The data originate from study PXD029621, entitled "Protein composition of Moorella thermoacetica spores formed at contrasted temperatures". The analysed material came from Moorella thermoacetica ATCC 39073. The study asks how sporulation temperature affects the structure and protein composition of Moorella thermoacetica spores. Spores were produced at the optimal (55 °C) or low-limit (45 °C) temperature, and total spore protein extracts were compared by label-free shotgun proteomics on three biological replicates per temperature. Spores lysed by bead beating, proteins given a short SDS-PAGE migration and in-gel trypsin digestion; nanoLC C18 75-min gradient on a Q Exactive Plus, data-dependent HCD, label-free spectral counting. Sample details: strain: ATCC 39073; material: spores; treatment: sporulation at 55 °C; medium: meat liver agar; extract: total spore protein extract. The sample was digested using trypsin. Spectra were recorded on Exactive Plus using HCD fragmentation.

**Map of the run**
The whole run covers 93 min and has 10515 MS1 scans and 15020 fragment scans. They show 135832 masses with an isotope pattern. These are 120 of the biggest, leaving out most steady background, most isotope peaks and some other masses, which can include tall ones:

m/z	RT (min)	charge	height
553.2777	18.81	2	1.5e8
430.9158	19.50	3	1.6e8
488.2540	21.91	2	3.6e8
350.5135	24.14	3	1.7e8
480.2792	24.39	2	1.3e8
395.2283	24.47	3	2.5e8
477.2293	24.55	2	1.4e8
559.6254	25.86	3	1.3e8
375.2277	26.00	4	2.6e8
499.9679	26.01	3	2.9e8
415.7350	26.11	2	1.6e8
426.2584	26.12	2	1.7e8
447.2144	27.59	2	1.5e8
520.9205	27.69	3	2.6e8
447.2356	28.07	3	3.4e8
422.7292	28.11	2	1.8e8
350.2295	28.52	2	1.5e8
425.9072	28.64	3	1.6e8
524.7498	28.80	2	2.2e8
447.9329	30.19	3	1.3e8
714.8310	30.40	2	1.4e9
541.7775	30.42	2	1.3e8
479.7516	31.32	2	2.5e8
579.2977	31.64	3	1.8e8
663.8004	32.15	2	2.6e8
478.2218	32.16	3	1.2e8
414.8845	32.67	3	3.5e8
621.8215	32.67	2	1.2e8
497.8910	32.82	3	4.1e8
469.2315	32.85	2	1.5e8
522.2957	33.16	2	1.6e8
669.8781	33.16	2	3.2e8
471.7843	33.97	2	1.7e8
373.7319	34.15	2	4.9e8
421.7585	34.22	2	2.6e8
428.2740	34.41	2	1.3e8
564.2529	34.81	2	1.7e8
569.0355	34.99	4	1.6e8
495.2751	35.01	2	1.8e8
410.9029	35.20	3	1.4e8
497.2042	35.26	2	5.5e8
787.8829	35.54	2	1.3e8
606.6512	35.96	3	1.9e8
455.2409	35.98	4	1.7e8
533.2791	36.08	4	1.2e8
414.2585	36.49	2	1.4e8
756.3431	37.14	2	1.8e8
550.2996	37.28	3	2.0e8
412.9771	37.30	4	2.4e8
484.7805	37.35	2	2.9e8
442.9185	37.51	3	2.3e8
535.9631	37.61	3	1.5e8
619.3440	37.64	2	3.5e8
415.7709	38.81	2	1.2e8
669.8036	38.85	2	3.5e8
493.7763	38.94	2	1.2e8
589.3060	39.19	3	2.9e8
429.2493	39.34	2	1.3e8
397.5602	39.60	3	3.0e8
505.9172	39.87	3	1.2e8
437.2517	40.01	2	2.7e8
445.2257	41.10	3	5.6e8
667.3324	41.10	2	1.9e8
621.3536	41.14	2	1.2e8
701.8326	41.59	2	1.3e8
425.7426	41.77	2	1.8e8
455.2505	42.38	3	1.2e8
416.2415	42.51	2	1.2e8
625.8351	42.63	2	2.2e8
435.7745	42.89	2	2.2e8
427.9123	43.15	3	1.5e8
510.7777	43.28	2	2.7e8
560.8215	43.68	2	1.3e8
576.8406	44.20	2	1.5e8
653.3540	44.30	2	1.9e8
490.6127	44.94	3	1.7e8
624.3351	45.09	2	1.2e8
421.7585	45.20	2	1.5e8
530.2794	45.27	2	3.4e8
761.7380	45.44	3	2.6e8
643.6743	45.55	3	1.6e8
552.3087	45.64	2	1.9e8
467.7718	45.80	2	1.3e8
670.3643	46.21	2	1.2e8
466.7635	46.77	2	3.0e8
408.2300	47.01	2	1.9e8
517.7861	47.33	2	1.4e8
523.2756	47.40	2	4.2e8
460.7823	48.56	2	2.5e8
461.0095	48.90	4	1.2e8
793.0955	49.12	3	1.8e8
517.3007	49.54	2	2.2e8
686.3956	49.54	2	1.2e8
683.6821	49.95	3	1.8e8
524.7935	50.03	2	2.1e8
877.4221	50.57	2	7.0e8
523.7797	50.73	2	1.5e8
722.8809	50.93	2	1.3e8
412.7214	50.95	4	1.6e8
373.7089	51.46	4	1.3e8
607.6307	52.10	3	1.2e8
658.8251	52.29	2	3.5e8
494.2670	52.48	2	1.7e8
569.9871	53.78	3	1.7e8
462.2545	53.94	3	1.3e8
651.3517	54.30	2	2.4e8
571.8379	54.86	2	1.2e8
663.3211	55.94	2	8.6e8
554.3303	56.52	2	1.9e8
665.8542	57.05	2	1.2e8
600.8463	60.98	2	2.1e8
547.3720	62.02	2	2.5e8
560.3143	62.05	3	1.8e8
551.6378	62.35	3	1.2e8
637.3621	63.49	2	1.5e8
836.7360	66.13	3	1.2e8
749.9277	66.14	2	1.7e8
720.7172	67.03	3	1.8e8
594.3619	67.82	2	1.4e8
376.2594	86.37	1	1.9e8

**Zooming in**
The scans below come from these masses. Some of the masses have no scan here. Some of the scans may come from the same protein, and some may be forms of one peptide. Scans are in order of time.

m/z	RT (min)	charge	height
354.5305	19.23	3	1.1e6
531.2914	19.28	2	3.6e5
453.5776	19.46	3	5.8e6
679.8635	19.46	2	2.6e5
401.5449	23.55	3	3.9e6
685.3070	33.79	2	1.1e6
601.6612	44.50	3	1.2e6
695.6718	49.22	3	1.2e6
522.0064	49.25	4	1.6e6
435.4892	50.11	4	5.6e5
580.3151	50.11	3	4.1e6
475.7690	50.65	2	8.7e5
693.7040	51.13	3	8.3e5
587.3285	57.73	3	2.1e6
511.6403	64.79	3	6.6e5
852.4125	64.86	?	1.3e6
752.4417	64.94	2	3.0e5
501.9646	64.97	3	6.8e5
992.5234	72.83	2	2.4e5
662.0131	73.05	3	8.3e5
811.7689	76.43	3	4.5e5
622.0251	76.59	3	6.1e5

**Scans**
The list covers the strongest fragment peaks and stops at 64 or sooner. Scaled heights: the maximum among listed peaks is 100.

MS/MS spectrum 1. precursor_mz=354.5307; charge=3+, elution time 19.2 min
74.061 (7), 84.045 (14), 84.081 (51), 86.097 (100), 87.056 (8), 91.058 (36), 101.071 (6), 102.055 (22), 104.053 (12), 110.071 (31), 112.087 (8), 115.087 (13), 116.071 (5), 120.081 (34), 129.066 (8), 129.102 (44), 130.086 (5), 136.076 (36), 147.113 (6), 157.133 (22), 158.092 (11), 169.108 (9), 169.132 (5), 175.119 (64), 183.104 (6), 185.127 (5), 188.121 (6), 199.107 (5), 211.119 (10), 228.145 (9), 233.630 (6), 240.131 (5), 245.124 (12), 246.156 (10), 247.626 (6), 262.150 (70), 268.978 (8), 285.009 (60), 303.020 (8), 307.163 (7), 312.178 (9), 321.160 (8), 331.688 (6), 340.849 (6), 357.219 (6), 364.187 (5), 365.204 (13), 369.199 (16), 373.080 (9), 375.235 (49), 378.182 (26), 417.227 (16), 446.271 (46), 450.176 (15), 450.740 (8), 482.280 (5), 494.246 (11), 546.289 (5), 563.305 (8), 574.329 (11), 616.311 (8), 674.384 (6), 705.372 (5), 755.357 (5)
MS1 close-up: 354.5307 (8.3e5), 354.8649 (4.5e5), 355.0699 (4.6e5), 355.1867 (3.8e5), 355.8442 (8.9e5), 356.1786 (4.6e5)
Peptide matches:
  VKEMGAAISR (almost certain, 98%)
Protein: Hypoxanthine phosphoribosyltransferase (Moth_2106, Q2RGP1)
Identified fragments: L/I immonium (86.097), y2 (262.150), y1 (175.119), K-NH3 immonium (84.081), y3 (375.235), y4 (446.271), E immonium (102.055), E-H2O immonium (84.045), y2-NH3 (245.124), M immonium (104.053), y1-NH3 (158.092), y6 (574.329), R-NH3 immonium (112.087), b6 (616.311), y3²⁺ (188.121), y7 (705.372)

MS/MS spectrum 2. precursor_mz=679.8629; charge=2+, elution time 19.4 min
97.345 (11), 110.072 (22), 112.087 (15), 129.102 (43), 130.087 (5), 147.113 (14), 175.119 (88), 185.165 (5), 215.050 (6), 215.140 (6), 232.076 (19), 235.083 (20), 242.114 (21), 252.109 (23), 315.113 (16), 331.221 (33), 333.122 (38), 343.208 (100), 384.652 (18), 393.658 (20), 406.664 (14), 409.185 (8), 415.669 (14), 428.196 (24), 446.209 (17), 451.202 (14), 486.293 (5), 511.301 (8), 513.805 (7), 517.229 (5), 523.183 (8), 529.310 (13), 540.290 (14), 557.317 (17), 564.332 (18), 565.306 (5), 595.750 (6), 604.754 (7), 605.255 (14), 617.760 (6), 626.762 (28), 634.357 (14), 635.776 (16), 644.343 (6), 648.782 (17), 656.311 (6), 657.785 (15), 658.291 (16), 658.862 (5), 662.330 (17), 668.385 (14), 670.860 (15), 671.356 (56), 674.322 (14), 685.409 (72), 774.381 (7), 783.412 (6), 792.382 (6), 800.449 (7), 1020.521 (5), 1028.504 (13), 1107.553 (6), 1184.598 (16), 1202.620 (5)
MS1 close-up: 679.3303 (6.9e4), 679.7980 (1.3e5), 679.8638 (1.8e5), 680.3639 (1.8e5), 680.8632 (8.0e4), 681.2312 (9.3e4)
Peptide matches:
  AC(cam)TILDKPERR (almost certain, 99%)
Protein: Hypoxanthine phosphoribosyltransferase (Moth_2106, Q2RGP1)
Identified fragments: y5²⁺ (343.208), y1 (175.119), y5 (685.409), precursor-NH3²⁺ (671.356), b3 (333.122), y2 (331.221), b4-H2O (428.196), b2 (232.076), y9²⁺ (564.332), b4 (446.209), y4 (557.317), b10 (1184.598), b3-H2O (315.113), precursor-H2O²⁺ (670.860), R-NH3 immonium (112.087), y4-NH3 (540.290), b6 (674.322), y5-NH3 (668.385), b9 (1028.504), internal KPER (511.301), y6 (800.449), y8²⁺ (513.805), y10²⁺ (644.343), internal TI (215.140), y6-NH3 (783.412), b6-H2O (656.311)

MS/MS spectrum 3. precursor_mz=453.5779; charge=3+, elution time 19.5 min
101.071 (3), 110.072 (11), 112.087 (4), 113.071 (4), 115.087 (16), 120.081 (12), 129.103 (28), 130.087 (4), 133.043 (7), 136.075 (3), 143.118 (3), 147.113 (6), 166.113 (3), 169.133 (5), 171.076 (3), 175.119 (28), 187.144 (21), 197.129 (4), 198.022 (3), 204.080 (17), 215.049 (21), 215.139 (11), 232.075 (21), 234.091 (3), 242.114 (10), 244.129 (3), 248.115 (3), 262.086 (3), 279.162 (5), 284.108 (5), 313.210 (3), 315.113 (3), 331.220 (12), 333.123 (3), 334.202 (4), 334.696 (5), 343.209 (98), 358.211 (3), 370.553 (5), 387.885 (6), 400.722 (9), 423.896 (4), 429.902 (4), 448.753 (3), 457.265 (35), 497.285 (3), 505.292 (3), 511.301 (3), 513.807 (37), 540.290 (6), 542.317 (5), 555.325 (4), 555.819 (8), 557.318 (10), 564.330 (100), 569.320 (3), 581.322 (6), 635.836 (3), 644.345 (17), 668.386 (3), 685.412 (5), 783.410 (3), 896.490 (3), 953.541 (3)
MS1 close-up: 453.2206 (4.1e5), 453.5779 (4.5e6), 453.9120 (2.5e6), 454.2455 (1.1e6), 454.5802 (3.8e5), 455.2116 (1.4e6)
Same neutral mass as scan 2, in a different charge state and at about the same time. The peaks in common include that scan's y1, y2, y4, y5, y5²⁺, y8²⁺, y9²⁺ and y10²⁺.
Peptide matches:
  AC(cam)TILDKPERR (almost certain, 99%)
Protein: Hypoxanthine phosphoribosyltransferase (Moth_2106, Q2RGP1)
Identified fragments: y9²⁺ (564.330), y5²⁺ (343.209), y8²⁺ (513.807), y7²⁺ (457.265), y1 (175.119), internal TI-CO (187.144), b2 (232.075), y10²⁺ (644.345), a2 (204.080), y2 (331.220), internal TI (215.139), y4 (557.318), y6²⁺ (400.722), y9-NH3²⁺ (555.819), C(cam) immonium (133.043), y4-NH3 (540.290), y5-NH3²⁺ (334.696), y4²⁺ (279.162), y5 (685.412), y10³⁺ (429.902), internal TI-H2O (197.129), R-NH3 immonium (112.087), y5-H2O²⁺ (334.202), y9-H2O²⁺ (555.325), internal DK (244.129), y7-NH3²⁺ (448.753), b3 (333.123), internal C(cam)T (262.086), internal KPER (511.301), y8-NH3²⁺ (505.292), y6-NH3 (783.410), y7-NH3 (896.490), b3-H2O (315.113), y2²⁺ (166.113), y5-NH3 (668.386), internal C(cam)T-CO (234.091), y10-NH3²⁺ (635.836), y2-H2O (313.210)

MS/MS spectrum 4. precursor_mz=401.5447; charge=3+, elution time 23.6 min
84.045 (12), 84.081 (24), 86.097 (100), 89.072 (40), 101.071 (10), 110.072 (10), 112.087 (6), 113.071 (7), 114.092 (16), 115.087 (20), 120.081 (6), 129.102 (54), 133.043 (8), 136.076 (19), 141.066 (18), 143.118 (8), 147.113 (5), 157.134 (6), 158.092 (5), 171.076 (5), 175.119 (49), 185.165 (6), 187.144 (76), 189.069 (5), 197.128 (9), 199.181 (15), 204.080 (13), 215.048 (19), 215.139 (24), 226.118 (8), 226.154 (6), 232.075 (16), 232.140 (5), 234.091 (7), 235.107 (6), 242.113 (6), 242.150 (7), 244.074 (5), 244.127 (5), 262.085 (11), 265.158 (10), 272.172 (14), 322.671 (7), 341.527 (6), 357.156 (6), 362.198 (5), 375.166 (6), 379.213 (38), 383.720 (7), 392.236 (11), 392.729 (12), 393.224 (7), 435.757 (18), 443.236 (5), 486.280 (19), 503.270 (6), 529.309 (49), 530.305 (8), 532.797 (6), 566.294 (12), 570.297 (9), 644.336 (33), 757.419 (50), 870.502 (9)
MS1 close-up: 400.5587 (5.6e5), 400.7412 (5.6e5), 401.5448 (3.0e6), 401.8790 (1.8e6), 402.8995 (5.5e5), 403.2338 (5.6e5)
Against scan 2, this peptide measures about 156.10 Da lighter. The peaks in common include that scan's b2 and y1. Shifted by that mass, divided by the ion's charge: scan 2's y5 to 529.309 (y4 here), y5²⁺ to 265.158 (y4²⁺ here), y6 to 644.336 (y5 here), y8²⁺ to 435.757 (y7²⁺ here), y9²⁺ to 486.280 (y8²⁺ here).
Peptide matches:
  AC(cam)TILDKPER (almost certain, 99%)
Protein: Hypoxanthine phosphoribosyltransferase (Moth_2106, Q2RGP1)
Identified fragments: L/I immonium (86.097), internal TI-CO (187.144), y6 (757.419), y1 (175.119), y4 (529.309), y6²⁺ (379.213), y5 (644.336), K-NH3 immonium (84.081), internal TI (215.139), y8²⁺ (486.280), y7²⁺ (435.757), b2 (232.075), a2 (204.080), y9²⁺ (566.294), E-H2O immonium (84.045), internal C(cam)T (262.085), y4²⁺ (265.158), internal TI-H2O (197.128), y7 (870.502), C(cam) immonium (133.043), y5²⁺ (322.671), internal C(cam)T-CO (234.091), internal C(cam)TI-H2O (357.156), internal KP (226.154), R-NH3 immonium (112.087), internal C(cam)TI (375.166), internal C(cam)T-H2O (244.074), internal DK (244.127), y1-NH3 (158.092)

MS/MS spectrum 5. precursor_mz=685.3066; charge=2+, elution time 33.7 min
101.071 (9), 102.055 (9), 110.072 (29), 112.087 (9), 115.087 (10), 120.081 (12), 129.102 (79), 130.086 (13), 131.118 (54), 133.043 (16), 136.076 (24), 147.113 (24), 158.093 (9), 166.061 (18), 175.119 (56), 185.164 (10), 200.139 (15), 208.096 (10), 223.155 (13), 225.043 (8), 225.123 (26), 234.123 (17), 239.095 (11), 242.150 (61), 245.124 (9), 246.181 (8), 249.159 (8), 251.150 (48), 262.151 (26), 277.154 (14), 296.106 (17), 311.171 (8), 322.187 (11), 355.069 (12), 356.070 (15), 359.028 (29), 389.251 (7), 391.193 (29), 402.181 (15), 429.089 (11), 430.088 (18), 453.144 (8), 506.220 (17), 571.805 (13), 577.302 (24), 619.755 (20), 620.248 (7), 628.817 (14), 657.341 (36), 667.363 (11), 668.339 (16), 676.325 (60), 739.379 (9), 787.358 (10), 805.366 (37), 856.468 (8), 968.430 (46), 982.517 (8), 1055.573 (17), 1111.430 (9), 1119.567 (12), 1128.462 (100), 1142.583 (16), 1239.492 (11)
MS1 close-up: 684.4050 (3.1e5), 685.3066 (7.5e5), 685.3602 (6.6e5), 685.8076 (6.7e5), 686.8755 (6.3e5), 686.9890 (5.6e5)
Peptide matches:
  LQC(cam)YEGLDESR (almost certain, 99%)
Protein: ATPase associated with various cellular activities, AAA_5 (Moth_1584, Q2RI49)
Identified fragments: y9 (1128.462), b2 (242.150), y6 (676.325), y1 (175.119), y8 (968.430), y7 (805.366), y3 (391.193), y2 (262.151), b2-NH3 (225.123), Y immonium (136.076), y10-H2O²⁺ (619.755), y4 (506.220), C(cam) immonium (133.043), b3 (402.181), y10-NH3 (1239.492), y7-H2O (787.358), y1-NH3 (158.093), y2-NH3 (245.124), R-NH3 immonium (112.087), Q immonium (101.071), y9-NH3 (1111.430), E immonium (102.055), internal C(cam)YE (453.144), y10-NH3²⁺ (620.248)

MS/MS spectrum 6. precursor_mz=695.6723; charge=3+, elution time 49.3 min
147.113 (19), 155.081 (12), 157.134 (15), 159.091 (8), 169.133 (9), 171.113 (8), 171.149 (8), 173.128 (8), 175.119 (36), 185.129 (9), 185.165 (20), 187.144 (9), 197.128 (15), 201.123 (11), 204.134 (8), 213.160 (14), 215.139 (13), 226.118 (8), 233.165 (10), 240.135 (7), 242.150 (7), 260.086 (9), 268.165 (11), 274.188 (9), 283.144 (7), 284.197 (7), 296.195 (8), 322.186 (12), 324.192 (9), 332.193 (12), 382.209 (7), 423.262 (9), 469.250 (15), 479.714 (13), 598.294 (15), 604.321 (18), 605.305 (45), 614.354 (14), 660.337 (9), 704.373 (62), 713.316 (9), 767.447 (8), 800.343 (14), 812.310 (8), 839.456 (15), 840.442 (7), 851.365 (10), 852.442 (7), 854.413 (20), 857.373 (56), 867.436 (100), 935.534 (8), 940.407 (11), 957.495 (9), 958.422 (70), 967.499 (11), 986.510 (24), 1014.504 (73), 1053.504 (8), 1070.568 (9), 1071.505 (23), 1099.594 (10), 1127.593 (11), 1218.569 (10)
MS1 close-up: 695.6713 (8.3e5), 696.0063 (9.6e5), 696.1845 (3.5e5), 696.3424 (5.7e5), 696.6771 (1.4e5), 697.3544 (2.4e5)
Peptide matches:
  LRGYDVYFLTGSDEHGQK (almost certain, 99%)
Protein: Methionine--tRNA ligase (metG, Q2RMF2)
Identified fragments: b7 (867.436), b8 (1014.504), y9 (958.422), b6 (704.373), y8 (857.373), b5 (605.305), a8 (986.510), y10 (1071.505), y1 (147.113), y4 (469.250), y5 (598.294), internal LT-H2O (197.128), y9²⁺ (479.714), internal LT (215.139), y3 (332.193), b9 (1127.593), y9-H2O (940.407), a9 (1099.594), y11 (1218.569), y6 (713.316), internal LT-CO (187.144), internal GSD (260.086), y10-H2O (1053.504)

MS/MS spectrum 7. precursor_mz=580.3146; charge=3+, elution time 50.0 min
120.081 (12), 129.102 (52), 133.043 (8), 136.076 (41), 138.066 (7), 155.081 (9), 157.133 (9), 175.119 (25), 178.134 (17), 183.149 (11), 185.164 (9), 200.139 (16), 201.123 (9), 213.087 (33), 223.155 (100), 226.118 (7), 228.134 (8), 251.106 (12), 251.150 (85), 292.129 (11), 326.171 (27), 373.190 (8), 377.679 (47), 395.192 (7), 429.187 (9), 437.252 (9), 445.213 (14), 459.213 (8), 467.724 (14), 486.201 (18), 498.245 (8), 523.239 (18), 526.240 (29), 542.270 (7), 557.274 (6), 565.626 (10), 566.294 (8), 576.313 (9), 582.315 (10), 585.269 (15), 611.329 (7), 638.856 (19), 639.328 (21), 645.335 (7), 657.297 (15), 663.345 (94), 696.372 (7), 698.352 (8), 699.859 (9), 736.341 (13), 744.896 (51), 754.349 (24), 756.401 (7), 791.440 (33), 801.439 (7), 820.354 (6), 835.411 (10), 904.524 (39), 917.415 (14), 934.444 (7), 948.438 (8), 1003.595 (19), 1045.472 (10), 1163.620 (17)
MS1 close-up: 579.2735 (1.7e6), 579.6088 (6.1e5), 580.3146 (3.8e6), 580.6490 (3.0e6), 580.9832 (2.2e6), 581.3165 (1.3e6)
Peptide matches:
  HLPDIC(cam)VLKPEVYR (almost certain, 99%)
Protein: Hypoxanthine phosphoribosyltransferase (Moth_2106, Q2RGP1)
Identified fragments: a2 (223.155), y5 (663.345), b2 (251.150), y12²⁺ (744.896), Y immonium (136.076), y7 (904.524), y6 (791.440), internal PD (213.087), internal LPD (326.171), y1 (175.119), y8 (1003.595), y10²⁺ (638.856), internal PDIC(cam) (486.201), y9 (1163.620), internal PDIC(cam)V (585.269), b6 (736.341), y9²⁺ (582.315), b7 (835.411), y3 (437.252), b5 (576.313), internal PDIC(cam)VL (698.352), internal IC(cam)V (373.190), C(cam) immonium (133.043), y4 (566.294), y5-H2O (645.335), y11²⁺ (696.372), y13²⁺ (801.439)

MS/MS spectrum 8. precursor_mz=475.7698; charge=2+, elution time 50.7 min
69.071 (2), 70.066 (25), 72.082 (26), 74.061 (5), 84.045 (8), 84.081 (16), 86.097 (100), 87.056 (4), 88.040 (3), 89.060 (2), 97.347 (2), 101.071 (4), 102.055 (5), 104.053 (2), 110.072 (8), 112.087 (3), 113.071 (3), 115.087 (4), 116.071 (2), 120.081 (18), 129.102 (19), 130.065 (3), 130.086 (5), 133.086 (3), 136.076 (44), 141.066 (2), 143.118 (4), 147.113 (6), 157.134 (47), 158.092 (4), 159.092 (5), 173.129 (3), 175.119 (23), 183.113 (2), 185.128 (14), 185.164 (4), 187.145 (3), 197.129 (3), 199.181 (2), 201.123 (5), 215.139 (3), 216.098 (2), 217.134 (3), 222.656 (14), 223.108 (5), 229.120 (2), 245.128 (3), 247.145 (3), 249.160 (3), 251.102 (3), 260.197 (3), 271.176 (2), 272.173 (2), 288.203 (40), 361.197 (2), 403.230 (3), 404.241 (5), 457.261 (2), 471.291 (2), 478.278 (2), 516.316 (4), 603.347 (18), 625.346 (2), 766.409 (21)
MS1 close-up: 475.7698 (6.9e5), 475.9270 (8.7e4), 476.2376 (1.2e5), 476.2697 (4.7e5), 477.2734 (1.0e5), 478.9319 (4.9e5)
Peptide matches:
  ALYSLDIR (almost certain, 99%)
Protein: Glycerol operon regulatory protein (Moth_1178, Q2RJ97)
Identified fragments: L/I immonium (86.097), a2 (157.134), Y immonium (136.076), y2 (288.203), y1 (175.119), y6 (766.409), y5 (603.347), b2 (185.128), internal SL (201.123), internal YS-CO (223.108), y1-NH3 (158.092), y4 (516.316), internal SL-CO (173.129), internal YS (251.102), R-NH3 immonium (112.087), y3 (403.230), D immonium (88.040), y2-NH3 (271.176), internal SL-H2O (183.113), internal LD (229.120)

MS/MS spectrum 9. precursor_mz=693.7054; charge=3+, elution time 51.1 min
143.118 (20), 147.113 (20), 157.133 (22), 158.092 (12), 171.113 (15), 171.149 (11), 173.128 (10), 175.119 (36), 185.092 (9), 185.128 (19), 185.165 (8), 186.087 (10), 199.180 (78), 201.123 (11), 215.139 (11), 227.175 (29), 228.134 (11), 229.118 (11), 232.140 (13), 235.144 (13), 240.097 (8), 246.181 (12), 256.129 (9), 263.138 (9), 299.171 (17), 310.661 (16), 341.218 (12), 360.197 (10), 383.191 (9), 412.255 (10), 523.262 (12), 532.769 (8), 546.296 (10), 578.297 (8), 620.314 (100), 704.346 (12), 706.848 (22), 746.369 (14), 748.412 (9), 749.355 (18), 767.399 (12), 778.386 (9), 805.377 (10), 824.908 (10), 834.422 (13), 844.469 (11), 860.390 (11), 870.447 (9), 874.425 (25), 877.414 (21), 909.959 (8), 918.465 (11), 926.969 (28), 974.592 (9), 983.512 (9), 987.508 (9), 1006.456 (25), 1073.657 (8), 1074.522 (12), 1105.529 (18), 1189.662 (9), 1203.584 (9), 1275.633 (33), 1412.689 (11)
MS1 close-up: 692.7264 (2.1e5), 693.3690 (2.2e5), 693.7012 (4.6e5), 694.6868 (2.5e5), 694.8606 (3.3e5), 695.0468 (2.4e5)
Peptide matches:
  LLNALAAHGLVEQEPYQGR (almost certain, 99%)
Protein: Glycerol operon regulatory protein (Moth_1178, Q2RJ97)
Identified fragments: y5 (620.314), a2 (199.180), y1 (175.119), y11 (1275.633), b2 (227.175), y17²⁺ (926.969), y8 (1006.456), internal AL-CO (157.133), y12²⁺ (706.848), y7 (877.414), internal GL-CO (143.118), internal AL (185.128), y9 (1105.529), y6 (749.355), internal LNA (299.171), y5²⁺ (310.661), internal GL (171.113), y2 (232.140), y15²⁺ (834.422), y1-NH3 (158.092), b3 (341.218), y4 (523.262), internal VE-CO (201.123), y12 (1412.689), internal VE (229.118), internal LN (228.134), y7-NH3 (860.390), b9-NH3 (844.469), internal NA (186.087), y3 (360.197), b4 (412.255), y18²⁺ (983.512)

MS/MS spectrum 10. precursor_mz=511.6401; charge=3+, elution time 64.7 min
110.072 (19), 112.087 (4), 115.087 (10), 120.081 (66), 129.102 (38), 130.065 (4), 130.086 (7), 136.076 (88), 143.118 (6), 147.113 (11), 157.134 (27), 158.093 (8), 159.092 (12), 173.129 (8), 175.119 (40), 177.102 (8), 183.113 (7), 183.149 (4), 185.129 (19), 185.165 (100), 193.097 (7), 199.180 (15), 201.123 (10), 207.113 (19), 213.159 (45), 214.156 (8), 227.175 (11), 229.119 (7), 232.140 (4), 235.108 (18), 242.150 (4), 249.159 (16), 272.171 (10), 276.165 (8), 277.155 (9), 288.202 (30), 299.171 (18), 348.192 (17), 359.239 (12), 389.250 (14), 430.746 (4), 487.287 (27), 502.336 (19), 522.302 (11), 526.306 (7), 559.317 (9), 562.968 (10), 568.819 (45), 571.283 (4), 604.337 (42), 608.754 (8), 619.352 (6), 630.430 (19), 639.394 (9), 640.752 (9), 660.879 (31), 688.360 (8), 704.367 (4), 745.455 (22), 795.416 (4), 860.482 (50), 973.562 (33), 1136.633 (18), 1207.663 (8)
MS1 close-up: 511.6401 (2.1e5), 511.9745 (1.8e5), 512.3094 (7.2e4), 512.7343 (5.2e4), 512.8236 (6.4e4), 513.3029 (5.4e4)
Peptide matches:
  VLLAYLDDKLLTR (almost certain, 99%)
Protein: Glycerol operon regulatory protein (Moth_1178, Q2RJ97)
Identified fragments: a2 (185.165), Y immonium (136.076), y7 (860.482), y9²⁺ (568.819), b2 (213.159), y10²⁺ (604.337), y1 (175.119), y8 (973.562), y11²⁺ (660.879), y8²⁺ (487.287), internal LA-CO (157.134), y6 (745.455), y5 (630.430), internal AY-CO (207.113), internal LA (185.129), y4 (502.336), internal AY (235.108), y9 (1136.633), internal LAY (348.192), internal YL-CO (249.159), internal LL-CO (199.180), y3 (389.250), internal LL (227.175), internal LD-CO (201.123), internal YL (277.155), y10 (1207.663), y1-NH3 (158.093), y2 (276.165), internal LD (229.119), R-NH3 immonium (112.087), y7²⁺ (430.746)

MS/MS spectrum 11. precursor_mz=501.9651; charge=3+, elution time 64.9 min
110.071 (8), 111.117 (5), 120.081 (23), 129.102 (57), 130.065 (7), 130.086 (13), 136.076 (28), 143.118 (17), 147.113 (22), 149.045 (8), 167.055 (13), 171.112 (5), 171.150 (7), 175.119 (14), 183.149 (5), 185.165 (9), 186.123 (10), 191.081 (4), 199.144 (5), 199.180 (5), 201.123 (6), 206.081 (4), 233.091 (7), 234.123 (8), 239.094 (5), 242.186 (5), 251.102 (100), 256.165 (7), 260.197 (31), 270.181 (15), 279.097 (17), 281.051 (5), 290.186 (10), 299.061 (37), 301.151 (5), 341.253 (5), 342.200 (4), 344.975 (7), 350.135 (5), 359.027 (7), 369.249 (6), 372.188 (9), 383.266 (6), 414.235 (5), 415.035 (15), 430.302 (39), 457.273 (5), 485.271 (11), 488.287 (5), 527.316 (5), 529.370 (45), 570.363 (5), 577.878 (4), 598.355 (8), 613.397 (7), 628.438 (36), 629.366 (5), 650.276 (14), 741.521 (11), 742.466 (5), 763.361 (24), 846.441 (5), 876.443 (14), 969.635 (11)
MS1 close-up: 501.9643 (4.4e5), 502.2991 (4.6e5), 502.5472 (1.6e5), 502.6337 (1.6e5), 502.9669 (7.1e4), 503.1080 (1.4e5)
Peptide matches:
  DYAGKDLLVVGILK (almost certain, 99%)
Protein: Hypoxanthine phosphoribosyltransferase (Moth_2106, Q2RGP1)
Identified fragments: a2 (251.102), y1-H2O (129.102), y5 (529.370), y4 (430.302), y6 (628.438), y2 (260.197), Y immonium (136.076), b7 (763.361), y1 (147.113), b2 (279.097), internal GI-CO (143.118), internal VGI (270.181), b8 (876.443), b6 (650.276), y1-NH3 (130.086), y7 (741.521), y9 (969.635), internal GK (186.123), internal AGKD (372.188), y12²⁺ (613.397), internal VVG (256.165), internal VV-CO (171.150), internal LVVG (369.249), internal VGIL (383.266), internal GI (171.112), internal GKDL (414.235), internal GKD (301.151), y2-H2O (242.186), internal VV (199.144), b3 (350.135), internal DLL (342.200), y11²⁺ (577.878)

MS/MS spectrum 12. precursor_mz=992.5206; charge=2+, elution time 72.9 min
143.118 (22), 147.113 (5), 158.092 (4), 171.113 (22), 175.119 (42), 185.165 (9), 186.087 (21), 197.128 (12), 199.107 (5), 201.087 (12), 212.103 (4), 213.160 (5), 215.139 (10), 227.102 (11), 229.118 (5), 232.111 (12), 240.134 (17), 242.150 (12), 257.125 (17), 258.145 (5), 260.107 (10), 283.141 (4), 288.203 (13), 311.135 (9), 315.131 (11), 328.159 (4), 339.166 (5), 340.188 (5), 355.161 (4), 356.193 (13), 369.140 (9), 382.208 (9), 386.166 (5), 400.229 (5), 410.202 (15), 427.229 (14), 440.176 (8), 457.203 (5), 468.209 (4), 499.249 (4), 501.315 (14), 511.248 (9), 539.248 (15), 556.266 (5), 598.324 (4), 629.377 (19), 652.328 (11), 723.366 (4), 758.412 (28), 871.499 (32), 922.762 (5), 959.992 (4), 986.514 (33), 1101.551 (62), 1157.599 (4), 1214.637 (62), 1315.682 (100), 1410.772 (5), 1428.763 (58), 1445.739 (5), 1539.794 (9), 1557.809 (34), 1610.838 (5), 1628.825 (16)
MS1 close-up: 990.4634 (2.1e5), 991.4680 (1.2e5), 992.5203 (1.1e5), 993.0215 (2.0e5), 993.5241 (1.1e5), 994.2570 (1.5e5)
Peptide matches:
  AVANAELTLDDIEQNVIR (almost certain, 99%)
Protein: Chemotaxis protein CheA (Moth_0742, Q2RKH9)
Identified fragments: y11 (1315.682), y10 (1214.637), y9 (1101.551), y12 (1428.763), y1 (175.119), y13 (1557.809), y7 (871.499), y6 (758.412), a2 (143.118), b2 (171.113), internal AN (186.087), y5 (629.377), internal ANA (257.125), b5-NH3 (410.202), b6-NH3 (539.248), y4 (501.315), b5 (427.229), y2 (288.203), b4 (356.193), b3 (242.150), internal AE (201.087), internal LT-H2O (197.128), internal NAE (315.131), b7-NH3 (652.328), internal LT (215.139), internal VI-CO (185.165), y13-H2O (1539.794), internal VI (213.160), b4-NH3 (339.166), internal LD (229.118), b6 (556.266), internal ANAE (386.166), y14-H2O (1610.838), y1-NH3 (158.092)

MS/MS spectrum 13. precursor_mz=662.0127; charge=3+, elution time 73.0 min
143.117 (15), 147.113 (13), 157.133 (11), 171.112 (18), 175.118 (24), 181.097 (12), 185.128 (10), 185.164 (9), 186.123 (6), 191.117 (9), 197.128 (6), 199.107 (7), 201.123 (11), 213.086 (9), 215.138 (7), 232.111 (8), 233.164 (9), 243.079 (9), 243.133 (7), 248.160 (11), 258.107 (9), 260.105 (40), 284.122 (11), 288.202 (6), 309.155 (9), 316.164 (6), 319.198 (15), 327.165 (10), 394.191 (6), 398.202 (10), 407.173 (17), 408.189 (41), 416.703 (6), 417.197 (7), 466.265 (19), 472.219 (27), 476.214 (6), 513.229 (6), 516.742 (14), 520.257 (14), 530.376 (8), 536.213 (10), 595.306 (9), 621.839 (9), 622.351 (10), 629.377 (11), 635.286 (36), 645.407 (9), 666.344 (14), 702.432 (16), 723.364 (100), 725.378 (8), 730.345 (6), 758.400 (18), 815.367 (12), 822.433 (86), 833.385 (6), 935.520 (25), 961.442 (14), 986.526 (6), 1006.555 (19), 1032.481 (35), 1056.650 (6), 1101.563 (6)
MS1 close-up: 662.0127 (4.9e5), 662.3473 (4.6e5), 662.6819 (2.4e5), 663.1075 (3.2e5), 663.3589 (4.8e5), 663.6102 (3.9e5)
The same neutral mass as scan 12, in a different charge state and at about the same time. Shared peaks include scan 12's b2, y1, y2, y5 and y9.
Peptide matches:
  AVANAELTLDDIEQNVIR (highly likely, 90%)
Protein: Chemotaxis protein CheA (Moth_0742, Q2RKH9)
Identified fragments: y1 (175.118), b2 (171.112), a2 (143.117), y5 (629.377), y2 (288.202), y9 (1101.563), y8 (986.526)

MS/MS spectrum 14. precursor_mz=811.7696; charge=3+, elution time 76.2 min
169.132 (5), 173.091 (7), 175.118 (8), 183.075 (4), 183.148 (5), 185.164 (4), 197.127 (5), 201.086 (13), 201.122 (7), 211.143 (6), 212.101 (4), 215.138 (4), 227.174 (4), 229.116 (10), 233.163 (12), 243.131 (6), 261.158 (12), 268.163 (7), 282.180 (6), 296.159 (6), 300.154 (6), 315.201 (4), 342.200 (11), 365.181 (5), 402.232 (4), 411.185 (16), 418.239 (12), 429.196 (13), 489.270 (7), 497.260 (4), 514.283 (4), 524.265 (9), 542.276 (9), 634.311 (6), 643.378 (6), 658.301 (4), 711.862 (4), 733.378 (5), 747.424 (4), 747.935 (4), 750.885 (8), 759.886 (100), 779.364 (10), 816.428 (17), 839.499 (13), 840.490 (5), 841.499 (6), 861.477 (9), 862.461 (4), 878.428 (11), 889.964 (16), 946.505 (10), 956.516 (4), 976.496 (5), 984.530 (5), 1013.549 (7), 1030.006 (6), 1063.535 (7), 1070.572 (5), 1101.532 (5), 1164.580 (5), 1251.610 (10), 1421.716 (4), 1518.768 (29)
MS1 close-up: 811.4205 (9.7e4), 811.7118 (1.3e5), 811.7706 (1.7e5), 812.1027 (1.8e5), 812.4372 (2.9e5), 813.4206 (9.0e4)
Peptide matches:
  EALDLIFLPGLSTSDKVTDVSGR (almost certain, 99%)
Protein: Chemotaxis protein CheA (Moth_0742, Q2RKH9)
Identified fragments: y15²⁺ (759.886), y15 (1518.768), y16²⁺ (816.428), b4-H2O (411.185), y17²⁺ (889.964), b4 (429.196), b2 (201.086), internal IF-CO (233.163), y4 (418.239), internal IF (261.158), internal LDL (342.200), internal LD (229.116), y12 (1251.610), y18²⁺ (946.505), b5 (542.276), y8 (861.477), b5-H2O (524.265), y15-H2O²⁺ (750.885), y1 (175.118), a2 (173.091), internal LPG (268.163), internal DLIF (489.270), internal LS (201.122), y10 (1063.535), internal ALD (300.154), internal LP (211.143), b3-H2O (296.159), y6 (634.311), y11 (1164.580), internal LP-CO (183.148), y7 (733.378), y9 (976.496), a5 (514.283), b2-H2O (183.075), y14 (1421.716), internal LI (227.174)

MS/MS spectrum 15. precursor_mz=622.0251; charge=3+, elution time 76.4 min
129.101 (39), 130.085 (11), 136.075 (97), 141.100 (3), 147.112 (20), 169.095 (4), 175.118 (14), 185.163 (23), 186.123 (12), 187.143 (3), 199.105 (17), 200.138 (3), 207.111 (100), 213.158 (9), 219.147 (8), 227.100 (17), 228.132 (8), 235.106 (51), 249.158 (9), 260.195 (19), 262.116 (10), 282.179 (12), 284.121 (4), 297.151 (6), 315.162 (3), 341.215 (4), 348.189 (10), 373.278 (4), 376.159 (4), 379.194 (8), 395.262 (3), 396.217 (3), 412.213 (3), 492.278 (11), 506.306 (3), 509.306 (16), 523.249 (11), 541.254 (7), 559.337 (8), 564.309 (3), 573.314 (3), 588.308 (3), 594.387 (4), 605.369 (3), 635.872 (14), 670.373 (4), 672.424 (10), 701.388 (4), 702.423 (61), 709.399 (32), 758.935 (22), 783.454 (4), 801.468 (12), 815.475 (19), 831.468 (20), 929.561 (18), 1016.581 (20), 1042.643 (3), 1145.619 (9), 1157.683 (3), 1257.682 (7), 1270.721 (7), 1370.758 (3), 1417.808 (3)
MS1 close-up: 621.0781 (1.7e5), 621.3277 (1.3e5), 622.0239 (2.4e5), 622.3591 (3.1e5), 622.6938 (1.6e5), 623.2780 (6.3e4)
Peptide matches:
  AYLVFNNLKELGEIIK (almost certain, 99%)
Protein: Chemotaxis protein CheA (Moth_0742, Q2RKH9)
Identified fragments: a2 (207.111), Y immonium (136.075), b2 (235.106), y1-H2O (129.101), y12²⁺ (709.399), internal LV-CO (185.163), y13²⁺ (758.935), y1 (147.112), y2 (260.195), y14²⁺ (815.475), y8 (929.561), y11²⁺ (635.872), y7 (801.468), y1-NH3 (130.085), internal FN (262.116), y6 (672.424), b3 (348.189), internal LV (213.158), y5 (559.337), internal NL (228.132), y11 (1270.721), internal FNN (376.159), y3 (373.278), y7-H2O (783.454), internal NL-CO (200.138), y12 (1417.808), b10-NH3²⁺ (588.308), y3²⁺ (187.143), y9 (1042.643)

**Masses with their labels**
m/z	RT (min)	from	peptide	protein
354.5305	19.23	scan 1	VKEMGAAISR	Hypoxanthine phosphoribosyltransferase (Q2RGP1)
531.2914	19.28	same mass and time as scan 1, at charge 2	VKEMGAAISR	Hypoxanthine phosphoribosyltransferase (Q2RGP1)
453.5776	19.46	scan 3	AC(cam)TILDKPERR	Hypoxanthine phosphoribosyltransferase (Q2RGP1)
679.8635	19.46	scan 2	AC(cam)TILDKPERR	Hypoxanthine phosphoribosyltransferase (Q2RGP1)
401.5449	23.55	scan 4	AC(cam)TILDKPER	Hypoxanthine phosphoribosyltransferase (Q2RGP1)
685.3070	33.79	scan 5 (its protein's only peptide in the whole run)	LQC(cam)YEGLDESR	ATPase associated with various cellular activities, AAA_5 (Q2RI49) (rests on one peptide)
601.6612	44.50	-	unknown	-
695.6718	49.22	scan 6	LRGYDVYFLTGSDEHGQK	metG
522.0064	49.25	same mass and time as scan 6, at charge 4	LRGYDVYFLTGSDEHGQK	metG
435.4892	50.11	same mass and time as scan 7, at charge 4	HLPDIC(cam)VLKPEVYR	Hypoxanthine phosphoribosyltransferase (Q2RGP1)
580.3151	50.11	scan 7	HLPDIC(cam)VLKPEVYR	Hypoxanthine phosphoribosyltransferase (Q2RGP1)
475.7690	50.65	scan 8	ALYSLDIR	Glycerol operon regulatory protein (Q2RJ97)
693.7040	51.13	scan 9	LLNALAAHGLVEQEPYQGR	Glycerol operon regulatory protein (Q2RJ97)
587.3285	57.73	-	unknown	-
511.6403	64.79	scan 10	VLLAYLDDKLLTR	Glycerol operon regulatory protein (Q2RJ97)
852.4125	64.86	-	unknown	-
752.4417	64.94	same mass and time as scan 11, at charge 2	DYAGKDLLVVGILK	Hypoxanthine phosphoribosyltransferase (Q2RGP1)
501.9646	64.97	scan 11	DYAGKDLLVVGILK	Hypoxanthine phosphoribosyltransferase (Q2RGP1)
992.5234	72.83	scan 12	AVANAELTLDDIEQNVIR	Chemotaxis protein CheA (Q2RKH9)
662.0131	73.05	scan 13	AVANAELTLDDIEQNVIR	Chemotaxis protein CheA (Q2RKH9)
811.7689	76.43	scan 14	EALDLIFLPGLSTSDKVTDVSGR	Chemotaxis protein CheA (Q2RKH9)
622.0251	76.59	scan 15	AYLVFNNLKELGEIIK	Chemotaxis protein CheA (Q2RKH9)

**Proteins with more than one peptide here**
- Scans 1, 2, 3, 4, 7 and 11: 5 peptides of Hypoxanthine phosphoribosyltransferase (Moth_2106, Q2RGP1). These scans cover residues 19-42, 124-134 and 165-178 of its 181 residues.
- Scans 8, 9 and 10: 3 peptides of Glycerol operon regulatory protein (Moth_1178, Q2RJ97). These scans cover residues 51-69, 83-90 and 150-162 of its 262 residues.
- Scans 12, 13, 14 and 15: 3 peptides of Chemotaxis protein CheA (Moth_0742, Q2RKH9). These scans cover residues 138-155, 182-197 and 481-503 of its 685 residues.